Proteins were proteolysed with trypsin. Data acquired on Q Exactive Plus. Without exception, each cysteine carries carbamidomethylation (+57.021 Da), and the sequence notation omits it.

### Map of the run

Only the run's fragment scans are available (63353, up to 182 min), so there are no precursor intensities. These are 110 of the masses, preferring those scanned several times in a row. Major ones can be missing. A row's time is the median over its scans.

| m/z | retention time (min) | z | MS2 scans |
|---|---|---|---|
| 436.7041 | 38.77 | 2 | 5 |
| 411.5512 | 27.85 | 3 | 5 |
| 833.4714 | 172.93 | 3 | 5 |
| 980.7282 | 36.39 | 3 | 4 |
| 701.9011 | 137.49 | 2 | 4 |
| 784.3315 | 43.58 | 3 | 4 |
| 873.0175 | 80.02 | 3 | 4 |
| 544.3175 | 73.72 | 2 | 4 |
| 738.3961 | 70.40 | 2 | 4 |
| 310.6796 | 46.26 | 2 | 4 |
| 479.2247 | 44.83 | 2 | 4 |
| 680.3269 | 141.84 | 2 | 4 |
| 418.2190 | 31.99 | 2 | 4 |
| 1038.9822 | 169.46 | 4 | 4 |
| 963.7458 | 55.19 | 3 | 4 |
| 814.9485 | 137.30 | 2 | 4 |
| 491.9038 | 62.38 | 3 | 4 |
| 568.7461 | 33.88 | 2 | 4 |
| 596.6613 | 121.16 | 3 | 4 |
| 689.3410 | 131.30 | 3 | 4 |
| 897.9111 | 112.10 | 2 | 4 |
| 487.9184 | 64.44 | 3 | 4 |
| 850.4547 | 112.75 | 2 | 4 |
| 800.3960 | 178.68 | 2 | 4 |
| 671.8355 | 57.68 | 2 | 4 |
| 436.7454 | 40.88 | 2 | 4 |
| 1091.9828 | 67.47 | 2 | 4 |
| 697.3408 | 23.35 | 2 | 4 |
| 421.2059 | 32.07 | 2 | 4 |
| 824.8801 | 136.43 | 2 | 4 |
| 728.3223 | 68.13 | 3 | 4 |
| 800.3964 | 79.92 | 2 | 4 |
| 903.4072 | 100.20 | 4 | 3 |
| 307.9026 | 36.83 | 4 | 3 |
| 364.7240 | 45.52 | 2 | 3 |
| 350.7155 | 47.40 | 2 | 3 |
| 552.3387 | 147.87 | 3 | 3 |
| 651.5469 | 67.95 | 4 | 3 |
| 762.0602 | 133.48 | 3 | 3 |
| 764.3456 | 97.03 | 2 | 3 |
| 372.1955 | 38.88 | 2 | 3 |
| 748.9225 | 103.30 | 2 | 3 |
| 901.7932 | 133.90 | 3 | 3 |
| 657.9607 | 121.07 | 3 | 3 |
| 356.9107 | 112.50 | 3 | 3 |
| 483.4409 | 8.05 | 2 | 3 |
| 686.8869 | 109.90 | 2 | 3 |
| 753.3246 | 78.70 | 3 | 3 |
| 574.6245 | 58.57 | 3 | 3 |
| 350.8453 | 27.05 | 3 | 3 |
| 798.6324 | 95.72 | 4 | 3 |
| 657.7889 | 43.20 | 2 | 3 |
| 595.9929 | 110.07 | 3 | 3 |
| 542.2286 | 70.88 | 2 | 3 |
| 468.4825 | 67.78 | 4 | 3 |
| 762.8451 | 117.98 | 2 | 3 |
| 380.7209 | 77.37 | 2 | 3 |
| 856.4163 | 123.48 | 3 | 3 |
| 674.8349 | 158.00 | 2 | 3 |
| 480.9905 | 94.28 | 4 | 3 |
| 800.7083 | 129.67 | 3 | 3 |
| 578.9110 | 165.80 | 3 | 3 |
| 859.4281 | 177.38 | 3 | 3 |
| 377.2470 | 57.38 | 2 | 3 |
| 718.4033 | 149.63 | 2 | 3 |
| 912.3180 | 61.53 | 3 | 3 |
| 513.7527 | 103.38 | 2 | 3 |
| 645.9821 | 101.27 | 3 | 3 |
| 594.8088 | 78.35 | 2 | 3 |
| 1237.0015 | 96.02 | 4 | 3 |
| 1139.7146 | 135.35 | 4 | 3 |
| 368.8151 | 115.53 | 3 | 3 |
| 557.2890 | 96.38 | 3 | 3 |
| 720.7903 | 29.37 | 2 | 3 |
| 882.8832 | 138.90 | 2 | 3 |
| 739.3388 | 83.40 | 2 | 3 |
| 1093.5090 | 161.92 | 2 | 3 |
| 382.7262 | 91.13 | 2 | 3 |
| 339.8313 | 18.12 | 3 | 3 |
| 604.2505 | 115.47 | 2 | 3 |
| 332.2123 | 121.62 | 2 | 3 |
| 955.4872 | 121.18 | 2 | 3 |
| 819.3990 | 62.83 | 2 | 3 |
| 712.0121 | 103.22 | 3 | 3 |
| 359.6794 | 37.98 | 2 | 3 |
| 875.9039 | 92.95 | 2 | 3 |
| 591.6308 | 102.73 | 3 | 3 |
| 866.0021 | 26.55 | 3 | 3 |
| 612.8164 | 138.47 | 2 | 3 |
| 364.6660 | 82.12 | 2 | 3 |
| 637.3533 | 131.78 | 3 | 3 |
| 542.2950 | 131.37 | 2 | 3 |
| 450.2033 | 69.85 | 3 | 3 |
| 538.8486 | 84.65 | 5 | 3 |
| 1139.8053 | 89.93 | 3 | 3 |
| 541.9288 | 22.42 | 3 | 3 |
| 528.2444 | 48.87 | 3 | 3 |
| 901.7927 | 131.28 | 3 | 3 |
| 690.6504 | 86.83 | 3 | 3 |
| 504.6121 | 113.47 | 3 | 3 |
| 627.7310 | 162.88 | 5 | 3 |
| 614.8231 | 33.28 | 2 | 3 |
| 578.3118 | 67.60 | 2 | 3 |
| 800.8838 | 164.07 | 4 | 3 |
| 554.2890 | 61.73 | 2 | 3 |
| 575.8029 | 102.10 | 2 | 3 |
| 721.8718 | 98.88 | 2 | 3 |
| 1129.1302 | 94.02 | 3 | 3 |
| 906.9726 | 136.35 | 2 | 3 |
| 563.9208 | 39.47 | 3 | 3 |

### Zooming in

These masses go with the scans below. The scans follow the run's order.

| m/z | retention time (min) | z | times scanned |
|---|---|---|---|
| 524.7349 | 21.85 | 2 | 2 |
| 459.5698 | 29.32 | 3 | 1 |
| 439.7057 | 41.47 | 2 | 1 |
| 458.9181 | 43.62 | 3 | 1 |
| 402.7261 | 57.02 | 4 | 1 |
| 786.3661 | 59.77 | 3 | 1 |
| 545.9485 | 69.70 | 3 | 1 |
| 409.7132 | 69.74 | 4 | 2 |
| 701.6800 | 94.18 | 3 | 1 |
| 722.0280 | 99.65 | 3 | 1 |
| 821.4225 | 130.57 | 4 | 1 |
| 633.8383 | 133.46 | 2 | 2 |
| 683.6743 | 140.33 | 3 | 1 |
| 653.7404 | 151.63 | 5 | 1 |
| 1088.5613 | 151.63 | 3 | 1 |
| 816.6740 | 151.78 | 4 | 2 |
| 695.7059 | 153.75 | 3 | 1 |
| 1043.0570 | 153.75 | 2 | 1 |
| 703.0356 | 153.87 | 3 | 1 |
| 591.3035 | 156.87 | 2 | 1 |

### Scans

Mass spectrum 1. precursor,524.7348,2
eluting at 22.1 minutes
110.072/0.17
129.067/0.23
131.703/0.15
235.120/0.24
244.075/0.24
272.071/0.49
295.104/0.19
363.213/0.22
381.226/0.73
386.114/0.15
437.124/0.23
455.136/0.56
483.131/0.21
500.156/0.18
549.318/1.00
Peak annotations:
immonium H 110.072
internal-PH 235.120
a2 244.075
b2 272.071
y3-H2O 363.213
y3 381.226
b3 386.114
b4-NH3 483.131
b4 500.156
y5 549.318
Interpretation: [Gln->pyro-Glu]-QCNNPAPHK (0.99)

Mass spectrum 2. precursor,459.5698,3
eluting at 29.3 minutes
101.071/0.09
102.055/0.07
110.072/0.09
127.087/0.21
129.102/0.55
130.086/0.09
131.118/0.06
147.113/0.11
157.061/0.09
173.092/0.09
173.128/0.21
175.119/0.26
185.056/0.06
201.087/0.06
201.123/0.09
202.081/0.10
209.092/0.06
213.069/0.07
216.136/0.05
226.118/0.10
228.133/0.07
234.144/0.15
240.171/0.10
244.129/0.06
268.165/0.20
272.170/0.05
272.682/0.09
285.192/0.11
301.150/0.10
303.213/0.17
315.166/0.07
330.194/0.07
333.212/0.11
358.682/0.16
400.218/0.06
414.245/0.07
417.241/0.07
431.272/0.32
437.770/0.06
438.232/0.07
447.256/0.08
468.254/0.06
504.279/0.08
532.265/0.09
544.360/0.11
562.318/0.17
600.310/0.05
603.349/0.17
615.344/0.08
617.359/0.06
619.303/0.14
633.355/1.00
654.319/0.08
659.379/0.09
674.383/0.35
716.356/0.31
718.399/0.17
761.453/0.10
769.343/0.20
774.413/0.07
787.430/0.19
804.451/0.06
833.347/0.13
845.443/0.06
Peak annotations:
immonium Q 101.071
y1 175.119
y3²⁺ 216.136
y4²⁺ 272.682
y2 303.213
y5²⁺ 330.194
y3-NH3 414.245
y3 431.272
b4-CH4SO 468.254
b4 532.265
y4 544.360
b6-CH4SO 654.319
y5 659.379
b7-CH4SO 769.343
y6 774.413
b7 833.347
y7 845.443
Interpretation: LM[Oxidation]RDADDLQKR (0.99)

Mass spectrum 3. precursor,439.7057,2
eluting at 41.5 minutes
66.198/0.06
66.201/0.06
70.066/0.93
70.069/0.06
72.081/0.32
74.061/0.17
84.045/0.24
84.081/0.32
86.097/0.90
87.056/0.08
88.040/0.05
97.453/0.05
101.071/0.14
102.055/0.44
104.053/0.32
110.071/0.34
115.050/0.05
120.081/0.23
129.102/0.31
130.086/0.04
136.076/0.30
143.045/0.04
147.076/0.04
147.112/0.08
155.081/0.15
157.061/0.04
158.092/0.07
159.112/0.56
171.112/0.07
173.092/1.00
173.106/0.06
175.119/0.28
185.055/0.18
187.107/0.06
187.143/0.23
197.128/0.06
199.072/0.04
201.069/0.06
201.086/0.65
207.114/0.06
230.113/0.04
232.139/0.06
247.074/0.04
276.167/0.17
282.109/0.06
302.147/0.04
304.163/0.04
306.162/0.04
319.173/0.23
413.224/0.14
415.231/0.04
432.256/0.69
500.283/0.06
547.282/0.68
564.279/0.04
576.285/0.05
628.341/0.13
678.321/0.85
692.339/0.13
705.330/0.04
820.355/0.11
Peak annotations:
immonium E-H2O 84.045
immonium L/I 86.097
immonium D 88.040
immonium E 102.055
immonium M 104.053
y1-NH3 158.092
a2 173.092
y1 175.119
b2 201.086
y2 232.139
internal-MD 247.074
y3-NH3 302.147
y3 319.173
y4-NH3 415.231
y4 432.256
y5 547.282
y6 678.321
Interpretation: AEMDLSGR (0.99)

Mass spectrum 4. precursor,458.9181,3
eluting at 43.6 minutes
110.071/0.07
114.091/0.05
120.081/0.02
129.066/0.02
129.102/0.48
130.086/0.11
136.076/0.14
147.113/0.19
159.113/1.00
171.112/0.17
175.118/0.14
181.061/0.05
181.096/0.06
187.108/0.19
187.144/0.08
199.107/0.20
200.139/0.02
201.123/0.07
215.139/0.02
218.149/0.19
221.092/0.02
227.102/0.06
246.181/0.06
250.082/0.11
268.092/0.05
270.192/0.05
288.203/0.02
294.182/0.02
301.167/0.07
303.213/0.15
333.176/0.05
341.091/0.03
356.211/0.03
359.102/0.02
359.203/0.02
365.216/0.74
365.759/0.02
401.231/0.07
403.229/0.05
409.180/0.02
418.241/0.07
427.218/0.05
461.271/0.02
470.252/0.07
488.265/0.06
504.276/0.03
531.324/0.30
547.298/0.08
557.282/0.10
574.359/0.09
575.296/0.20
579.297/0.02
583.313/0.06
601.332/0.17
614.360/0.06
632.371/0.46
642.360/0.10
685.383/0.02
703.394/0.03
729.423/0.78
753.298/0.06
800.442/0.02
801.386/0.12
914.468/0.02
Peak annotations:
y1-H2O 129.102
y1-NH3 130.086
y1 147.113
y2-H2O 200.139
b3²⁺ 201.123
y2 218.149
b2 270.192
y3 333.176
b3 401.231
y4 461.271
b4-H2O 470.252
b4 488.265
a5 547.298
b5-H2O 557.282
y5 574.359
b5 575.296
b10²⁺ 579.297
y6-H2O 685.383
y6 703.394
y7 800.442
b7 801.386
b8 914.468
Interpretation: RLMSSPELKDAK (0.99)

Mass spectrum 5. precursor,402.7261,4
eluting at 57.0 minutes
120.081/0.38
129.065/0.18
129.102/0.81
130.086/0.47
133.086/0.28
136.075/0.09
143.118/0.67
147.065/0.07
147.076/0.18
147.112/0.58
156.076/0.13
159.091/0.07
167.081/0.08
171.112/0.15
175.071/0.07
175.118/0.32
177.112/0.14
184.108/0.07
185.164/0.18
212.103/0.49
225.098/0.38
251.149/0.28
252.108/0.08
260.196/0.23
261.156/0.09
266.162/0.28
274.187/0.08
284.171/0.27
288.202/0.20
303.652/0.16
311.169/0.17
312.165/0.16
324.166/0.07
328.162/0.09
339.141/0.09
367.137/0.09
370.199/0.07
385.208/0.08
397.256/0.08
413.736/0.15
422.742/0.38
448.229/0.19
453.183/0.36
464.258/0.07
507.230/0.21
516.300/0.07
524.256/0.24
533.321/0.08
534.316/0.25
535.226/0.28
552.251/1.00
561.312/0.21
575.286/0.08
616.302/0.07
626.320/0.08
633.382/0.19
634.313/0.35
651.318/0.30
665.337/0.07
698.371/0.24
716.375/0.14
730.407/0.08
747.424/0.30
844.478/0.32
Peak annotations:
y1-H2O 129.102
y1-NH3 130.086
y1 147.112
y2-H2O 266.162
y2 284.171
internal-PNV 311.169
b3 324.166
internal-NNV 328.162
internal-SHN 339.141
y3 397.256
y7²⁺ 422.742
internal-PNVH 448.229
internal-SHNN 453.183
internal-NVHL 464.258
y4-H2O 516.300
a5 524.256
y4 534.316
b5-NH3 535.226
b5 552.251
internal-PNVHL 561.312
y5 633.382
b6 651.318
internal-PNVHLH 698.371
y6 747.424
y7 844.478
Interpretation: VSHNNVLPNVHLHK (0.99)

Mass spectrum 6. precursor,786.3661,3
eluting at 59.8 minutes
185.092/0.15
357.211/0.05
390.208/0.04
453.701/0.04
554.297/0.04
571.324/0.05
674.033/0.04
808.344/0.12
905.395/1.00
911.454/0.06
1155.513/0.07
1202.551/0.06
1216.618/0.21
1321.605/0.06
Peak annotations:
internal-PS 185.092
y3 390.208
b5-NH3 554.297
b5 571.324
y7 808.344
y8 905.395
b8 911.454
b10 1155.513
y11 1202.551
b12-H2O 1321.605
Interpretation: KNLNTPNEDEPSIPSTDDNTR (0.90)

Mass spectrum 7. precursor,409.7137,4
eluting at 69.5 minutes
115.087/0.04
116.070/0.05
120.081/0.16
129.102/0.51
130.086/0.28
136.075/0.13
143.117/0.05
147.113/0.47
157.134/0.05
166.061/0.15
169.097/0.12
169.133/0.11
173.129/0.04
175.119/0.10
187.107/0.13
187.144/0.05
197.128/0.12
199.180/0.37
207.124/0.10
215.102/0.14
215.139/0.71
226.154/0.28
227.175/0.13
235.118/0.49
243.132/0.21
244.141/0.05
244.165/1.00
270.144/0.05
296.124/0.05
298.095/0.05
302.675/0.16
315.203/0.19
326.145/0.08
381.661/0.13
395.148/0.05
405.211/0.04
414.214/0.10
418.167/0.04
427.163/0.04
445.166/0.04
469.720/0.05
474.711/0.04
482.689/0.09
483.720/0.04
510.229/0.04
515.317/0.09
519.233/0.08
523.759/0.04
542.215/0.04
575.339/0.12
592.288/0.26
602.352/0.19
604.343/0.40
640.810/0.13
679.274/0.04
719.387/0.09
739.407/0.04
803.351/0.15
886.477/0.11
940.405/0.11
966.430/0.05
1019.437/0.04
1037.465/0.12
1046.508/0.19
Peak annotations:
immonium F 120.081
y1-H2O 129.102
y1-NH3 130.086
y1 147.113
a2 199.180
y2-H2O 226.154
b2 227.175
y2 244.165
y3 315.203
internal-PHC 395.148
parent-H2O⁴⁺ 405.211
internal-HCF 445.166
y5 515.317
y9²⁺ 523.759
internal-PHCF 542.215
y10²⁺ 592.288
y6 602.352
y11²⁺ 640.810
internal-PHCFH 679.274
y7 739.407
y8 886.477
y9 1046.508
Interpretation: LLEPHCFHSSLAPK (0.99)

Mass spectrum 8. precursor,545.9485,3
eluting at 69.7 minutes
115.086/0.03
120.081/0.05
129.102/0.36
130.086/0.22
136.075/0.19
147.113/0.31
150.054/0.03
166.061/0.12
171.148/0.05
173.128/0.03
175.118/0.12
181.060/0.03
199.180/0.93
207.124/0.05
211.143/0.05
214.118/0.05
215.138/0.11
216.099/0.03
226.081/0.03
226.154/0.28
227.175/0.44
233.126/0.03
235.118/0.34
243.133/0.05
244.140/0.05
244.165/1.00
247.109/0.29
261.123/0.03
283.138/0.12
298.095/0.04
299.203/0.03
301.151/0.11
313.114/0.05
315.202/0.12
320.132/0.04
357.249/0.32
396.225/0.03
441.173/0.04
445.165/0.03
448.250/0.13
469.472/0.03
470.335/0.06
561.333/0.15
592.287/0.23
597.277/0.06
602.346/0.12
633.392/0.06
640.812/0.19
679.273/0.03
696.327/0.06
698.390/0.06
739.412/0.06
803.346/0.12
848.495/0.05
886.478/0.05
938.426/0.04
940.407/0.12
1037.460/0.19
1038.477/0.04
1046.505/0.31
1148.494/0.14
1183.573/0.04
The same neutral mass as scan 7, at another charge and at about the same time. The peaks in common include scan 7's y2, y3, y6, y7, y8, y9, y10²⁺ and y11²⁺.
Peak annotations:
immonium F 120.081
y1-H2O 129.102
y1-NH3 130.086
y1 147.113
a2 199.180
internal-PH-CO 207.124
internal-LE-CO 215.138
y2-H2O 226.154
b2 227.175
internal-PH 235.118
internal-LE 243.133
y2 244.165
internal-HC 298.095
y3 315.202
internal-HCF 445.165
y10²⁺ 592.287
y6 602.346
y11²⁺ 640.812
internal-PHCFH 679.273
y12-H2O²⁺ 696.327
y7 739.412
y8 886.478
y9 1046.505
y10 1183.573
Interpretation: LLEPHCFHSSLAPK (0.99)

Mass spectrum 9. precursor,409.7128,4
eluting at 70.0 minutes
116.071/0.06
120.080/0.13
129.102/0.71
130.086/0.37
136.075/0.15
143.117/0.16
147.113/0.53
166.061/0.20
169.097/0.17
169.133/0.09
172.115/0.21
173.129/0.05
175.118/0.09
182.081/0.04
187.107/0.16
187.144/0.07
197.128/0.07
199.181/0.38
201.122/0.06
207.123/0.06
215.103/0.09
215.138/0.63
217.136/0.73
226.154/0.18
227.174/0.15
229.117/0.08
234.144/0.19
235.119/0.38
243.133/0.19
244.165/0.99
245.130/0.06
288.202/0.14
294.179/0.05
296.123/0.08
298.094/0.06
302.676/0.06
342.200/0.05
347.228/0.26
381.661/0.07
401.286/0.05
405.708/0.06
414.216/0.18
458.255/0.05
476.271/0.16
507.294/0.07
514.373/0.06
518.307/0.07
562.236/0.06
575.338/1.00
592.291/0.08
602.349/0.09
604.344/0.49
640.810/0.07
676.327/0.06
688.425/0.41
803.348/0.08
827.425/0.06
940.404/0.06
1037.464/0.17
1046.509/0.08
Same neutral mass as scan 8, in a different charge state and at about the same time. Shared peaks include scan 8's b2, y1, y2, y6, y9, y10²⁺ and y11²⁺.
Peak annotations:
immonium F 120.080
y1-H2O 129.102
y1-NH3 130.086
y1 147.113
a2 199.181
y2-H2O 226.154
b2 227.174
y2 244.165
y10²⁺ 592.291
y6 602.349
y11²⁺ 640.810
y9 1046.509
Interpretation: LLEPHCFHSSLAPK (0.99)

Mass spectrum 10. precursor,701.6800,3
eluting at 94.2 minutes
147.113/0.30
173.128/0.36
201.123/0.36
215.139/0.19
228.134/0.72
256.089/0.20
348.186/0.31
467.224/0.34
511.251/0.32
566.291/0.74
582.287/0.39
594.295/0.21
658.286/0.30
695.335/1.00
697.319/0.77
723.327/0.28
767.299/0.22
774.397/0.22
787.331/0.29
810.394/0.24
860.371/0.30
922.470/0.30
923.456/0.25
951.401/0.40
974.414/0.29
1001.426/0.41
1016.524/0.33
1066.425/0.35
Peak annotations:
y1 147.113
y5 582.287
b13-NH3²⁺ 695.335
y6 697.319
b8 774.397
y7 860.371
y8 974.414
b10 1016.524
Interpretation: SKPTVSSSIELNYDFNSSK (0.90)

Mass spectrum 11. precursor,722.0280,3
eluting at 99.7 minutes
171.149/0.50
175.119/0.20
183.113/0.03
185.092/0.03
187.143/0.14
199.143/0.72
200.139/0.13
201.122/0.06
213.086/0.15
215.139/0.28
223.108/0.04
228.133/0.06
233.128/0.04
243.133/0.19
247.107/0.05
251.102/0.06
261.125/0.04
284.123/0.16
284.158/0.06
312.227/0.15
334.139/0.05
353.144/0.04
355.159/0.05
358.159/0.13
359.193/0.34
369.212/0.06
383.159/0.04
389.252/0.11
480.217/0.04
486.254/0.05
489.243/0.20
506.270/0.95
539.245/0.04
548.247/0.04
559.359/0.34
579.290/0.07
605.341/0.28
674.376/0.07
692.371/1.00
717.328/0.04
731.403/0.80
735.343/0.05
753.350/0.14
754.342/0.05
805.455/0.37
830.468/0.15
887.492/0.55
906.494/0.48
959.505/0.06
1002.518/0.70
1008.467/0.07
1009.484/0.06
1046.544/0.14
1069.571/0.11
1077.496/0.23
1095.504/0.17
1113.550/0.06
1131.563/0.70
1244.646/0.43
Peak annotations:
y1 175.119
a2 200.139
b2 228.133
internal-SVP 284.158
b4 480.217
y4-NH3 489.243
y4 506.270
b11-H2O²⁺ 539.245
b5 579.290
y5 605.341
y6 692.371
b7-H2O 735.343
b7 753.350
y7 805.455
y8 906.494
b10 1008.467
y9 1069.571
b11-H2O 1077.496
b11 1095.504
Interpretation: NLN[Deamidated]HVSSPSASYTLSVPYAR (0.80) or N[Deamidated]LNHVSSPSASYTLSVPYAR (0.20)
Same sequence; the site is what is uncertain.

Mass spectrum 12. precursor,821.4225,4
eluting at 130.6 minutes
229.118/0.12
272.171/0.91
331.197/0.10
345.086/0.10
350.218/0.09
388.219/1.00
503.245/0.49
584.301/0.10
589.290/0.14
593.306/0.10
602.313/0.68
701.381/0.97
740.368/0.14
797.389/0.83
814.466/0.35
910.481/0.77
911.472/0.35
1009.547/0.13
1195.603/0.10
Peak annotations:
internal-VE 229.118
y3 331.197
b3 350.218
y4 388.219
y5 503.245
y6-H2O 584.301
b5 593.306
y6 602.313
y7 701.381
b6 740.368
b7 797.389
y8 814.466
b8 910.481
b9 1009.547
b11 1195.603
Interpretation: VIHENFGIVEGLM[Oxidation]TTVHASTANQLVVDGPSK as its M+3 isotope (0.65) or VIHENFGIVEGLM[Oxidation]TTVHASTAN[Deamidated]QLVVDGPSK as its M+2 isotope (0.15) or VIHENFGIVEGLMTTVH[Oxidation]ASTANQLVVDGPSK as its M+3 isotope (0.05) or VIHENFGIVEGLM[Oxidation]TTVHASTANQ[Deamidated]LVVDGPSK as its M+2 isotope (0.05)

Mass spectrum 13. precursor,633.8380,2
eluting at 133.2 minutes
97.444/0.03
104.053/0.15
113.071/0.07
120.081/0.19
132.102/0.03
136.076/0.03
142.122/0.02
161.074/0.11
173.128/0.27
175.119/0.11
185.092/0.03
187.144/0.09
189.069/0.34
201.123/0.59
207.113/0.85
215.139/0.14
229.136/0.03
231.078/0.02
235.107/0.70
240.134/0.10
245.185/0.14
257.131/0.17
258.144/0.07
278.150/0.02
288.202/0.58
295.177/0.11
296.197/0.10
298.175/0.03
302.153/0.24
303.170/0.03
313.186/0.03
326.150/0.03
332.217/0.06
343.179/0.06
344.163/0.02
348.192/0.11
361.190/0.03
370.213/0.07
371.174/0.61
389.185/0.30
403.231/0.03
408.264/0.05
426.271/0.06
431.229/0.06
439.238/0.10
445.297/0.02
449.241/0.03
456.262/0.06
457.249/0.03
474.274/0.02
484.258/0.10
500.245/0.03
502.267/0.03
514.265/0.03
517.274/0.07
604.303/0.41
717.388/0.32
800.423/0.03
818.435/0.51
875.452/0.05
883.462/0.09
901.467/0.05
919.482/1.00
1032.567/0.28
Peak annotations: none made
Interpretation: none found

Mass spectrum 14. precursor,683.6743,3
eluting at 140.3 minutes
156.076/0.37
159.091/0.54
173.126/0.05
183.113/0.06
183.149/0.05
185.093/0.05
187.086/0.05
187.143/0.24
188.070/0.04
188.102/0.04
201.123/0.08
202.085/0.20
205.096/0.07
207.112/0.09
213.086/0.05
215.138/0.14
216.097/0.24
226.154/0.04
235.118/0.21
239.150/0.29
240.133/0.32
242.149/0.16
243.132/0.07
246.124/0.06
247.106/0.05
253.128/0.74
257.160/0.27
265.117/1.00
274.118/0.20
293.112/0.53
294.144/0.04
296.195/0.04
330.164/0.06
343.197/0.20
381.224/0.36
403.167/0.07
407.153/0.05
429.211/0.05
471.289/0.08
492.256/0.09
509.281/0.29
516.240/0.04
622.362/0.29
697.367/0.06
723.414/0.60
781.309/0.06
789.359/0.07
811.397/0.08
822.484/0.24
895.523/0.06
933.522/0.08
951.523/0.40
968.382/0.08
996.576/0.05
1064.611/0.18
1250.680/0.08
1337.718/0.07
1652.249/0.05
Peak annotations:
y1 156.076
immonium W 159.091
internal-VT-CO 173.126
internal-VT-H2O 183.113
internal-TI-CO 187.143
internal-NT-CO 188.102
internal-VT 201.123
internal-GF 205.096
internal-TI 215.138
internal-NT 216.097
internal-KP 226.154
y2-H2O 235.118
internal-IQ 242.149
internal-LE 243.132
internal-SW-CO 246.124
y2 253.128
internal-QK 257.160
a2 265.117
internal-SW 274.118
b2 293.112
internal-EVT 330.164
internal-TIQ 343.197
y3 381.224
b3 407.153
internal-WLE 429.211
internal-TIQK 471.289
y4-NH3 492.256
y4 509.281
internal-SWLE 516.240
y5 622.362
y6 723.414
b7-H2O 781.309
y7 822.484
y8-H2O 933.522
y8 951.523
b8-NH3 968.382
y9 1064.611
y10 1250.680
y11 1337.718
Interpretation: YENTGFSWLEVTIQKPH (0.99)

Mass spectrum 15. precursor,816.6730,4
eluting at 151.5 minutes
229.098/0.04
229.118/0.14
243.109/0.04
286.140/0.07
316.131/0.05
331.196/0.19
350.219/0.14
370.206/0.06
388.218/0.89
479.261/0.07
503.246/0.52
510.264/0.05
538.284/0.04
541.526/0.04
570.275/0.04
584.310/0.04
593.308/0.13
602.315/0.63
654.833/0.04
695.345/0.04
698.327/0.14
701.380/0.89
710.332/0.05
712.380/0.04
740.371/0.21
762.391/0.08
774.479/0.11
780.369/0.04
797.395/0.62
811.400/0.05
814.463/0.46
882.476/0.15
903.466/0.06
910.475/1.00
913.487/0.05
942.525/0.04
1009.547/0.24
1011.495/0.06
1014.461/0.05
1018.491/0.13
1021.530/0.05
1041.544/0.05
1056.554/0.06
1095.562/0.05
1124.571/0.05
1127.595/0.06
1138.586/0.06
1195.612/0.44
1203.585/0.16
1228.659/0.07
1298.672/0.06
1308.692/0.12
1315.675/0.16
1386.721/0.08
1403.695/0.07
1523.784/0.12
Peak annotations:
internal-VE 229.118
internal-NQ 243.109
internal-VEG 286.140
y3 331.196
b3 350.219
y4-H2O 370.206
y4 388.218
b4 479.261
y5 503.246
y6-H2O 584.310
b5 593.308
y6 602.315
y7 701.380
a6 712.380
b6 740.371
y15²⁺ 762.391
b7-NH3 780.369
b7 797.395
y8 814.463
a8 882.476
b8 910.475
y9 942.525
b9 1009.547
y10 1056.554
b21-H2O²⁺ 1095.562
y11 1127.595
b10 1138.586
b11 1195.612
y12 1228.659
y13-NH3 1298.672
b12 1308.692
y13 1315.675
y14 1386.721
y15 1523.784
Interpretation: VIHENFGIVEGLMTTVHASTANQLVVDGPSK (0.99)

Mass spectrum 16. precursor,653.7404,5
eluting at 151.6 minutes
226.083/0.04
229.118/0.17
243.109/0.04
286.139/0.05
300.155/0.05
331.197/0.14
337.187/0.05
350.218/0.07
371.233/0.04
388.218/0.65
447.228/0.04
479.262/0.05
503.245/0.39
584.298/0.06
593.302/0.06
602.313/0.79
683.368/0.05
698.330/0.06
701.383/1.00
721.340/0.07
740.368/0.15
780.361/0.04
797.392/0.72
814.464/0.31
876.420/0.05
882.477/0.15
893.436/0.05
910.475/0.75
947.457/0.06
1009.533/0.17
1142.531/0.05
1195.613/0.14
Peak annotations:
internal-VE 229.118
internal-NQ 243.109
internal-VEG 286.139
internal-EGL 300.155
y3 331.197
b3 350.218
y4 388.218
b8-NH3²⁺ 447.228
b4 479.262
y5 503.245
y6-H2O 584.298
b5 593.302
y6 602.313
y7-H2O 683.368
y7 701.383
b6 740.368
b7-NH3 780.361
b7 797.392
y8 814.464
a8 882.477
b8 910.475
b11 1195.613
Interpretation: VIHENFGIVEGLMTTVHASTANQLVVDGPSK as its M+1 isotope (0.85)

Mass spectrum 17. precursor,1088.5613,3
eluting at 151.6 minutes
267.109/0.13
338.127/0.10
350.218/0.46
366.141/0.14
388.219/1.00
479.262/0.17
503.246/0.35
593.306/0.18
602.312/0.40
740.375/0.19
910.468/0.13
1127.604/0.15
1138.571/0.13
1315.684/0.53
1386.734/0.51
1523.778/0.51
The same neutral mass as scan 15, in a different charge state and at about the same time. Recurring here: scan 15's b10, y4, y5, y6, y11, y13, y14 and y15.
Peak annotations:
internal-HE 267.109
b3 350.218
y4 388.219
b4 479.262
y5 503.246
b5 593.306
y6 602.312
b6 740.375
b8 910.468
y11 1127.604
b10 1138.571
y13 1315.684
y14 1386.734
y15 1523.778
Interpretation: VIHENFGIVEGLMTTVHASTANQLVVDGPSK (0.90)

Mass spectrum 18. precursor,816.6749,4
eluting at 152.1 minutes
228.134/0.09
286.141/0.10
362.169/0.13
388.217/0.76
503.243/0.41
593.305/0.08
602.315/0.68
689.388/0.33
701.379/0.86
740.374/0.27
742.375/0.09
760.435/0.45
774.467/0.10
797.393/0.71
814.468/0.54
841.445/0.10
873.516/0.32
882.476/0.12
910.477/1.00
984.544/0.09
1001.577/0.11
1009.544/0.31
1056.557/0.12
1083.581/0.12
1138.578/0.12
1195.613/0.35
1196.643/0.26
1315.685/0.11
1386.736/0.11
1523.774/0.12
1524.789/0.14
Same precursor as scan 15. The peaks in common include that scan's y5, y6, y7, y8, y10, y13, y14 and y15.
Peak annotations:
internal-VEG 286.141
y4 388.217
y5 503.243
b5 593.305
y6 602.315
y7 701.379
b6 740.374
b7 797.393
y8 814.468
a8 882.476
b8 910.477
b9 1009.544
y10 1056.557
b10 1138.578
b11 1195.613
y13 1315.685
y14 1386.736
y15 1523.774
y15 M+1 1524.789
Interpretation: VIHENFGIVEGLMTTVHASTANQLVVDGPSK (0.99)

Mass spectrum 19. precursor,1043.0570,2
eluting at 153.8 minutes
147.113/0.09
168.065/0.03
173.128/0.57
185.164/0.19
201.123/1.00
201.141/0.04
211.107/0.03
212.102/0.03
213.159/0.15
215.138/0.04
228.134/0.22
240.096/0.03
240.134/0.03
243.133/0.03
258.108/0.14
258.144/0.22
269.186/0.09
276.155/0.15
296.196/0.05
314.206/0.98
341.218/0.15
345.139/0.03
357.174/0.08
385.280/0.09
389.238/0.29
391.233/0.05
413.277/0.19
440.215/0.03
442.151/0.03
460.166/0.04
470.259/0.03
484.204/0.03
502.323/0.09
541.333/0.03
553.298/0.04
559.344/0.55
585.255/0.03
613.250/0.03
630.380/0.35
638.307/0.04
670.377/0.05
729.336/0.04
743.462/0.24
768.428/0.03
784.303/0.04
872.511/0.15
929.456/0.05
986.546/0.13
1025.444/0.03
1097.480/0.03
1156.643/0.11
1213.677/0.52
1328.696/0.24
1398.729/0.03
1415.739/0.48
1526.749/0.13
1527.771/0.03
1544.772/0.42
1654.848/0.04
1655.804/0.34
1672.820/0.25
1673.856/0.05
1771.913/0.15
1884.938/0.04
Peak annotations:
y1 147.113
a2 173.128
internal-VL-CO 185.164
b2 201.123
internal-VL 213.159
internal-EL-CO 215.138
internal-VQ 228.134
internal-QE-H2O 240.096
internal-EL 243.133
internal-QE 258.108
y2-H2O 258.144
y2 276.155
b3-H2O 296.196
b3 314.206
internal-LVQ 341.218
internal-QES 345.139
internal-VQE 357.174
a4 385.280
y3 389.238
b4 413.277
internal-QESD 460.166
internal-LVQE 470.259
y4 502.323
b5 541.333
y5 559.344
y6 630.380
b6 670.377
y7 743.462
y8 872.511
b9 929.456
y9 986.546
y11 1156.643
y12 1213.677
y13 1328.696
y14-NH3 1398.729
y14 1415.739
b15 1526.749
y15-NH3 1527.771
y15 1544.772
y16-H2O 1654.848
y16-NH3 1655.804
y16 1672.820
y17 1771.913
Interpretation: TVLVQESDGIGNELAGLIEK (0.99)

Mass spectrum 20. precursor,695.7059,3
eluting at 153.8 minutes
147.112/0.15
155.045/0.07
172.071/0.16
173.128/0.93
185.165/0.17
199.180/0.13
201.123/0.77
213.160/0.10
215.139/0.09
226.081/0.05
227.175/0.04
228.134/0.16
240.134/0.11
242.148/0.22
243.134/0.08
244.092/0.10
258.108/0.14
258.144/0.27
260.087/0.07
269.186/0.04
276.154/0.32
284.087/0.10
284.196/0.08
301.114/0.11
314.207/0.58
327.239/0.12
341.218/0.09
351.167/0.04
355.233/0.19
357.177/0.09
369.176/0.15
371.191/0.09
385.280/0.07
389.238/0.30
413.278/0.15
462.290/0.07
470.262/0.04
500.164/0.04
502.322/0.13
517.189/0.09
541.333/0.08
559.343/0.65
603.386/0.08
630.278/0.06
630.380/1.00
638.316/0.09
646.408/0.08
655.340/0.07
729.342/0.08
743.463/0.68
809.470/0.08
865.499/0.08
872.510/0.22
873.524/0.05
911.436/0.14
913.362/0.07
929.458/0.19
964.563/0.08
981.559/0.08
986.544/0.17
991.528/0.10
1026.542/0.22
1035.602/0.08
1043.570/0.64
The same neutral mass as scan 19, at another charge and at about the same time. The peaks in common include that scan's y2, y3, y4, y5, y6, y7, y8 and y9.
Peak annotations:
y1 147.112
internal-GN 172.071
a2 173.128
internal-VL-CO 185.165
internal-LI-CO 199.180
b2 201.123
internal-VL 213.160
internal-EL-CO 215.139
internal-NE-H2O 226.081
internal-LI 227.175
internal-VQ 228.134
internal-LAG 242.148
internal-EL 243.134
internal-NE 244.092
internal-QE 258.108
y2-H2O 258.144
internal-SDG 260.087
y2 276.154
internal-GLI 284.196
internal-GNE 301.114
b3 314.207
internal-LVQ 341.218
internal-LAGL 355.233
internal-VQE 357.177
internal-ELAG 371.191
a4 385.280
y3 389.238
b4 413.278
internal-LVQE 470.262
y4 502.322
b5 541.333
y5 559.343
y6 630.380
y7 743.463
y8 872.510
b9-H2O 911.436
b9 929.458
y9 986.544
y10-NH3 1026.542
y10 1043.570
Interpretation: TVLVQESDGIGNELAGLIEK (0.99)

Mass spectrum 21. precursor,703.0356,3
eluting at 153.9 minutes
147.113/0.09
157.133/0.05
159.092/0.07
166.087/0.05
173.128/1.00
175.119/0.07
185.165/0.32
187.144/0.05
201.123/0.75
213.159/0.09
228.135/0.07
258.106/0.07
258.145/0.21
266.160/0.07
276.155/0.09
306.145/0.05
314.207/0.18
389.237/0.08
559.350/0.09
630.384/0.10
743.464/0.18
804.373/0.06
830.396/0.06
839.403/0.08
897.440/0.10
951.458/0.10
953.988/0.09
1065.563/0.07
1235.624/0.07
Peak annotations:
y1 147.113
a2 173.128
internal-VL-CO 185.165
b2 201.123
internal-VL 213.159
internal-VQ 228.135
internal-QE 258.106
y2-H2O 258.145
y2 276.155
b3 314.207
y3 389.237
y5 559.350
y6 630.384
y7 743.464
y16-NH3²⁺ 839.403
y17²⁺ 897.440
y18²⁺ 953.988
y10 1065.563
Interpretation: TVLVQESDGIGNELAGLIEK + a sodium ion in place of a proton (+21.982 Da) (site open) (0.40)

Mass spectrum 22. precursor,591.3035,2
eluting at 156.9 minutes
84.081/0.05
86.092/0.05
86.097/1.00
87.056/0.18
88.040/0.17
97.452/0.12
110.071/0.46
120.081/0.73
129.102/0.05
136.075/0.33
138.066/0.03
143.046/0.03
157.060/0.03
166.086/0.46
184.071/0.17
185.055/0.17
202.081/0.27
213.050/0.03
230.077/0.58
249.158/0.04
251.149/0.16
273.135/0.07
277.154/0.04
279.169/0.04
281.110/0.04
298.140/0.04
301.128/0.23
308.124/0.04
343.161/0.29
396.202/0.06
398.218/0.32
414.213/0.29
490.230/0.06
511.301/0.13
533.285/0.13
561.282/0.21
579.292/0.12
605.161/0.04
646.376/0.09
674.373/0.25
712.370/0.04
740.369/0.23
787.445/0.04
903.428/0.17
Peak annotations:
immonium L/I 86.097
a1 87.056
immonium D 88.040
immonium H 110.071
immonium F 120.081
immonium Y 136.075
y1 166.086
a2 202.081
b2-NH3 213.050
b2 230.077
internal-YI-CO 249.158
internal-LH 251.149
internal-HY-CO 273.135
internal-YI 277.154
y2 279.169
internal-HY 301.128
b3 343.161
internal-FLH 398.218
internal-LHY 414.213
b4 490.230
internal-LFLH 511.301
y4-H2O 561.282
y4 579.292
b6 740.369
b7 903.428
Interpretation: NDLFLHYIF (0.99)

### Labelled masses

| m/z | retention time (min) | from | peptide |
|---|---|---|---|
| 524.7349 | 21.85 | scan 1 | [Gln->pyro-Glu]-QCNNPAPHK |
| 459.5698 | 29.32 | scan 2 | LM[Oxidation]RDADDLQKR |
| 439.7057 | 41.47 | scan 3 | AEMDLSGR |
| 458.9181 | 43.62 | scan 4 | RLMSSPELKDAK |
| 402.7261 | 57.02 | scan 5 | VSHNNVLPNVHLHK |
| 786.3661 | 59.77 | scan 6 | KNLNTPNEDEPSIPSTDDNTR |
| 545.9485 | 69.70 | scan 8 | LLEPHCFHSSLAPK |
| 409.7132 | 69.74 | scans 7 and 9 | LLEPHCFHSSLAPK |
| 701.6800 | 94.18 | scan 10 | SKPTVSSSIELNYDFNSSK |
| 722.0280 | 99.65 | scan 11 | NLN[Deamidated]HVSSPSASYTLSVPYAR (site uncertain) |
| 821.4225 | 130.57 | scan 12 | VIHENFGIVEGLM[Oxidation]TTVHASTANQLVVDGPSK as its M+3 isotope (modification uncertain) |
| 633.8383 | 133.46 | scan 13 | not assigned |
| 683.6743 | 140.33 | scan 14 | YENTGFSWLEVTIQKPH |
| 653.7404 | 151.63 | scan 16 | VIHENFGIVEGLMTTVHASTANQLVVDGPSK as its M+1 isotope |
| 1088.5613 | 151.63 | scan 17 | VIHENFGIVEGLMTTVHASTANQLVVDGPSK |
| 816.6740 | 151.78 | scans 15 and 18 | VIHENFGIVEGLMTTVHASTANQLVVDGPSK |
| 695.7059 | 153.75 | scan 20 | TVLVQESDGIGNELAGLIEK |
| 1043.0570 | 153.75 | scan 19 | TVLVQESDGIGNELAGLIEK |
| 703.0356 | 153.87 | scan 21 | TVLVQESDGIGNELAGLIEK plus a sodium ion in place of a proton (+21.982 Da), site not determined (only a guess) |
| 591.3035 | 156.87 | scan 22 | NDLFLHYIF |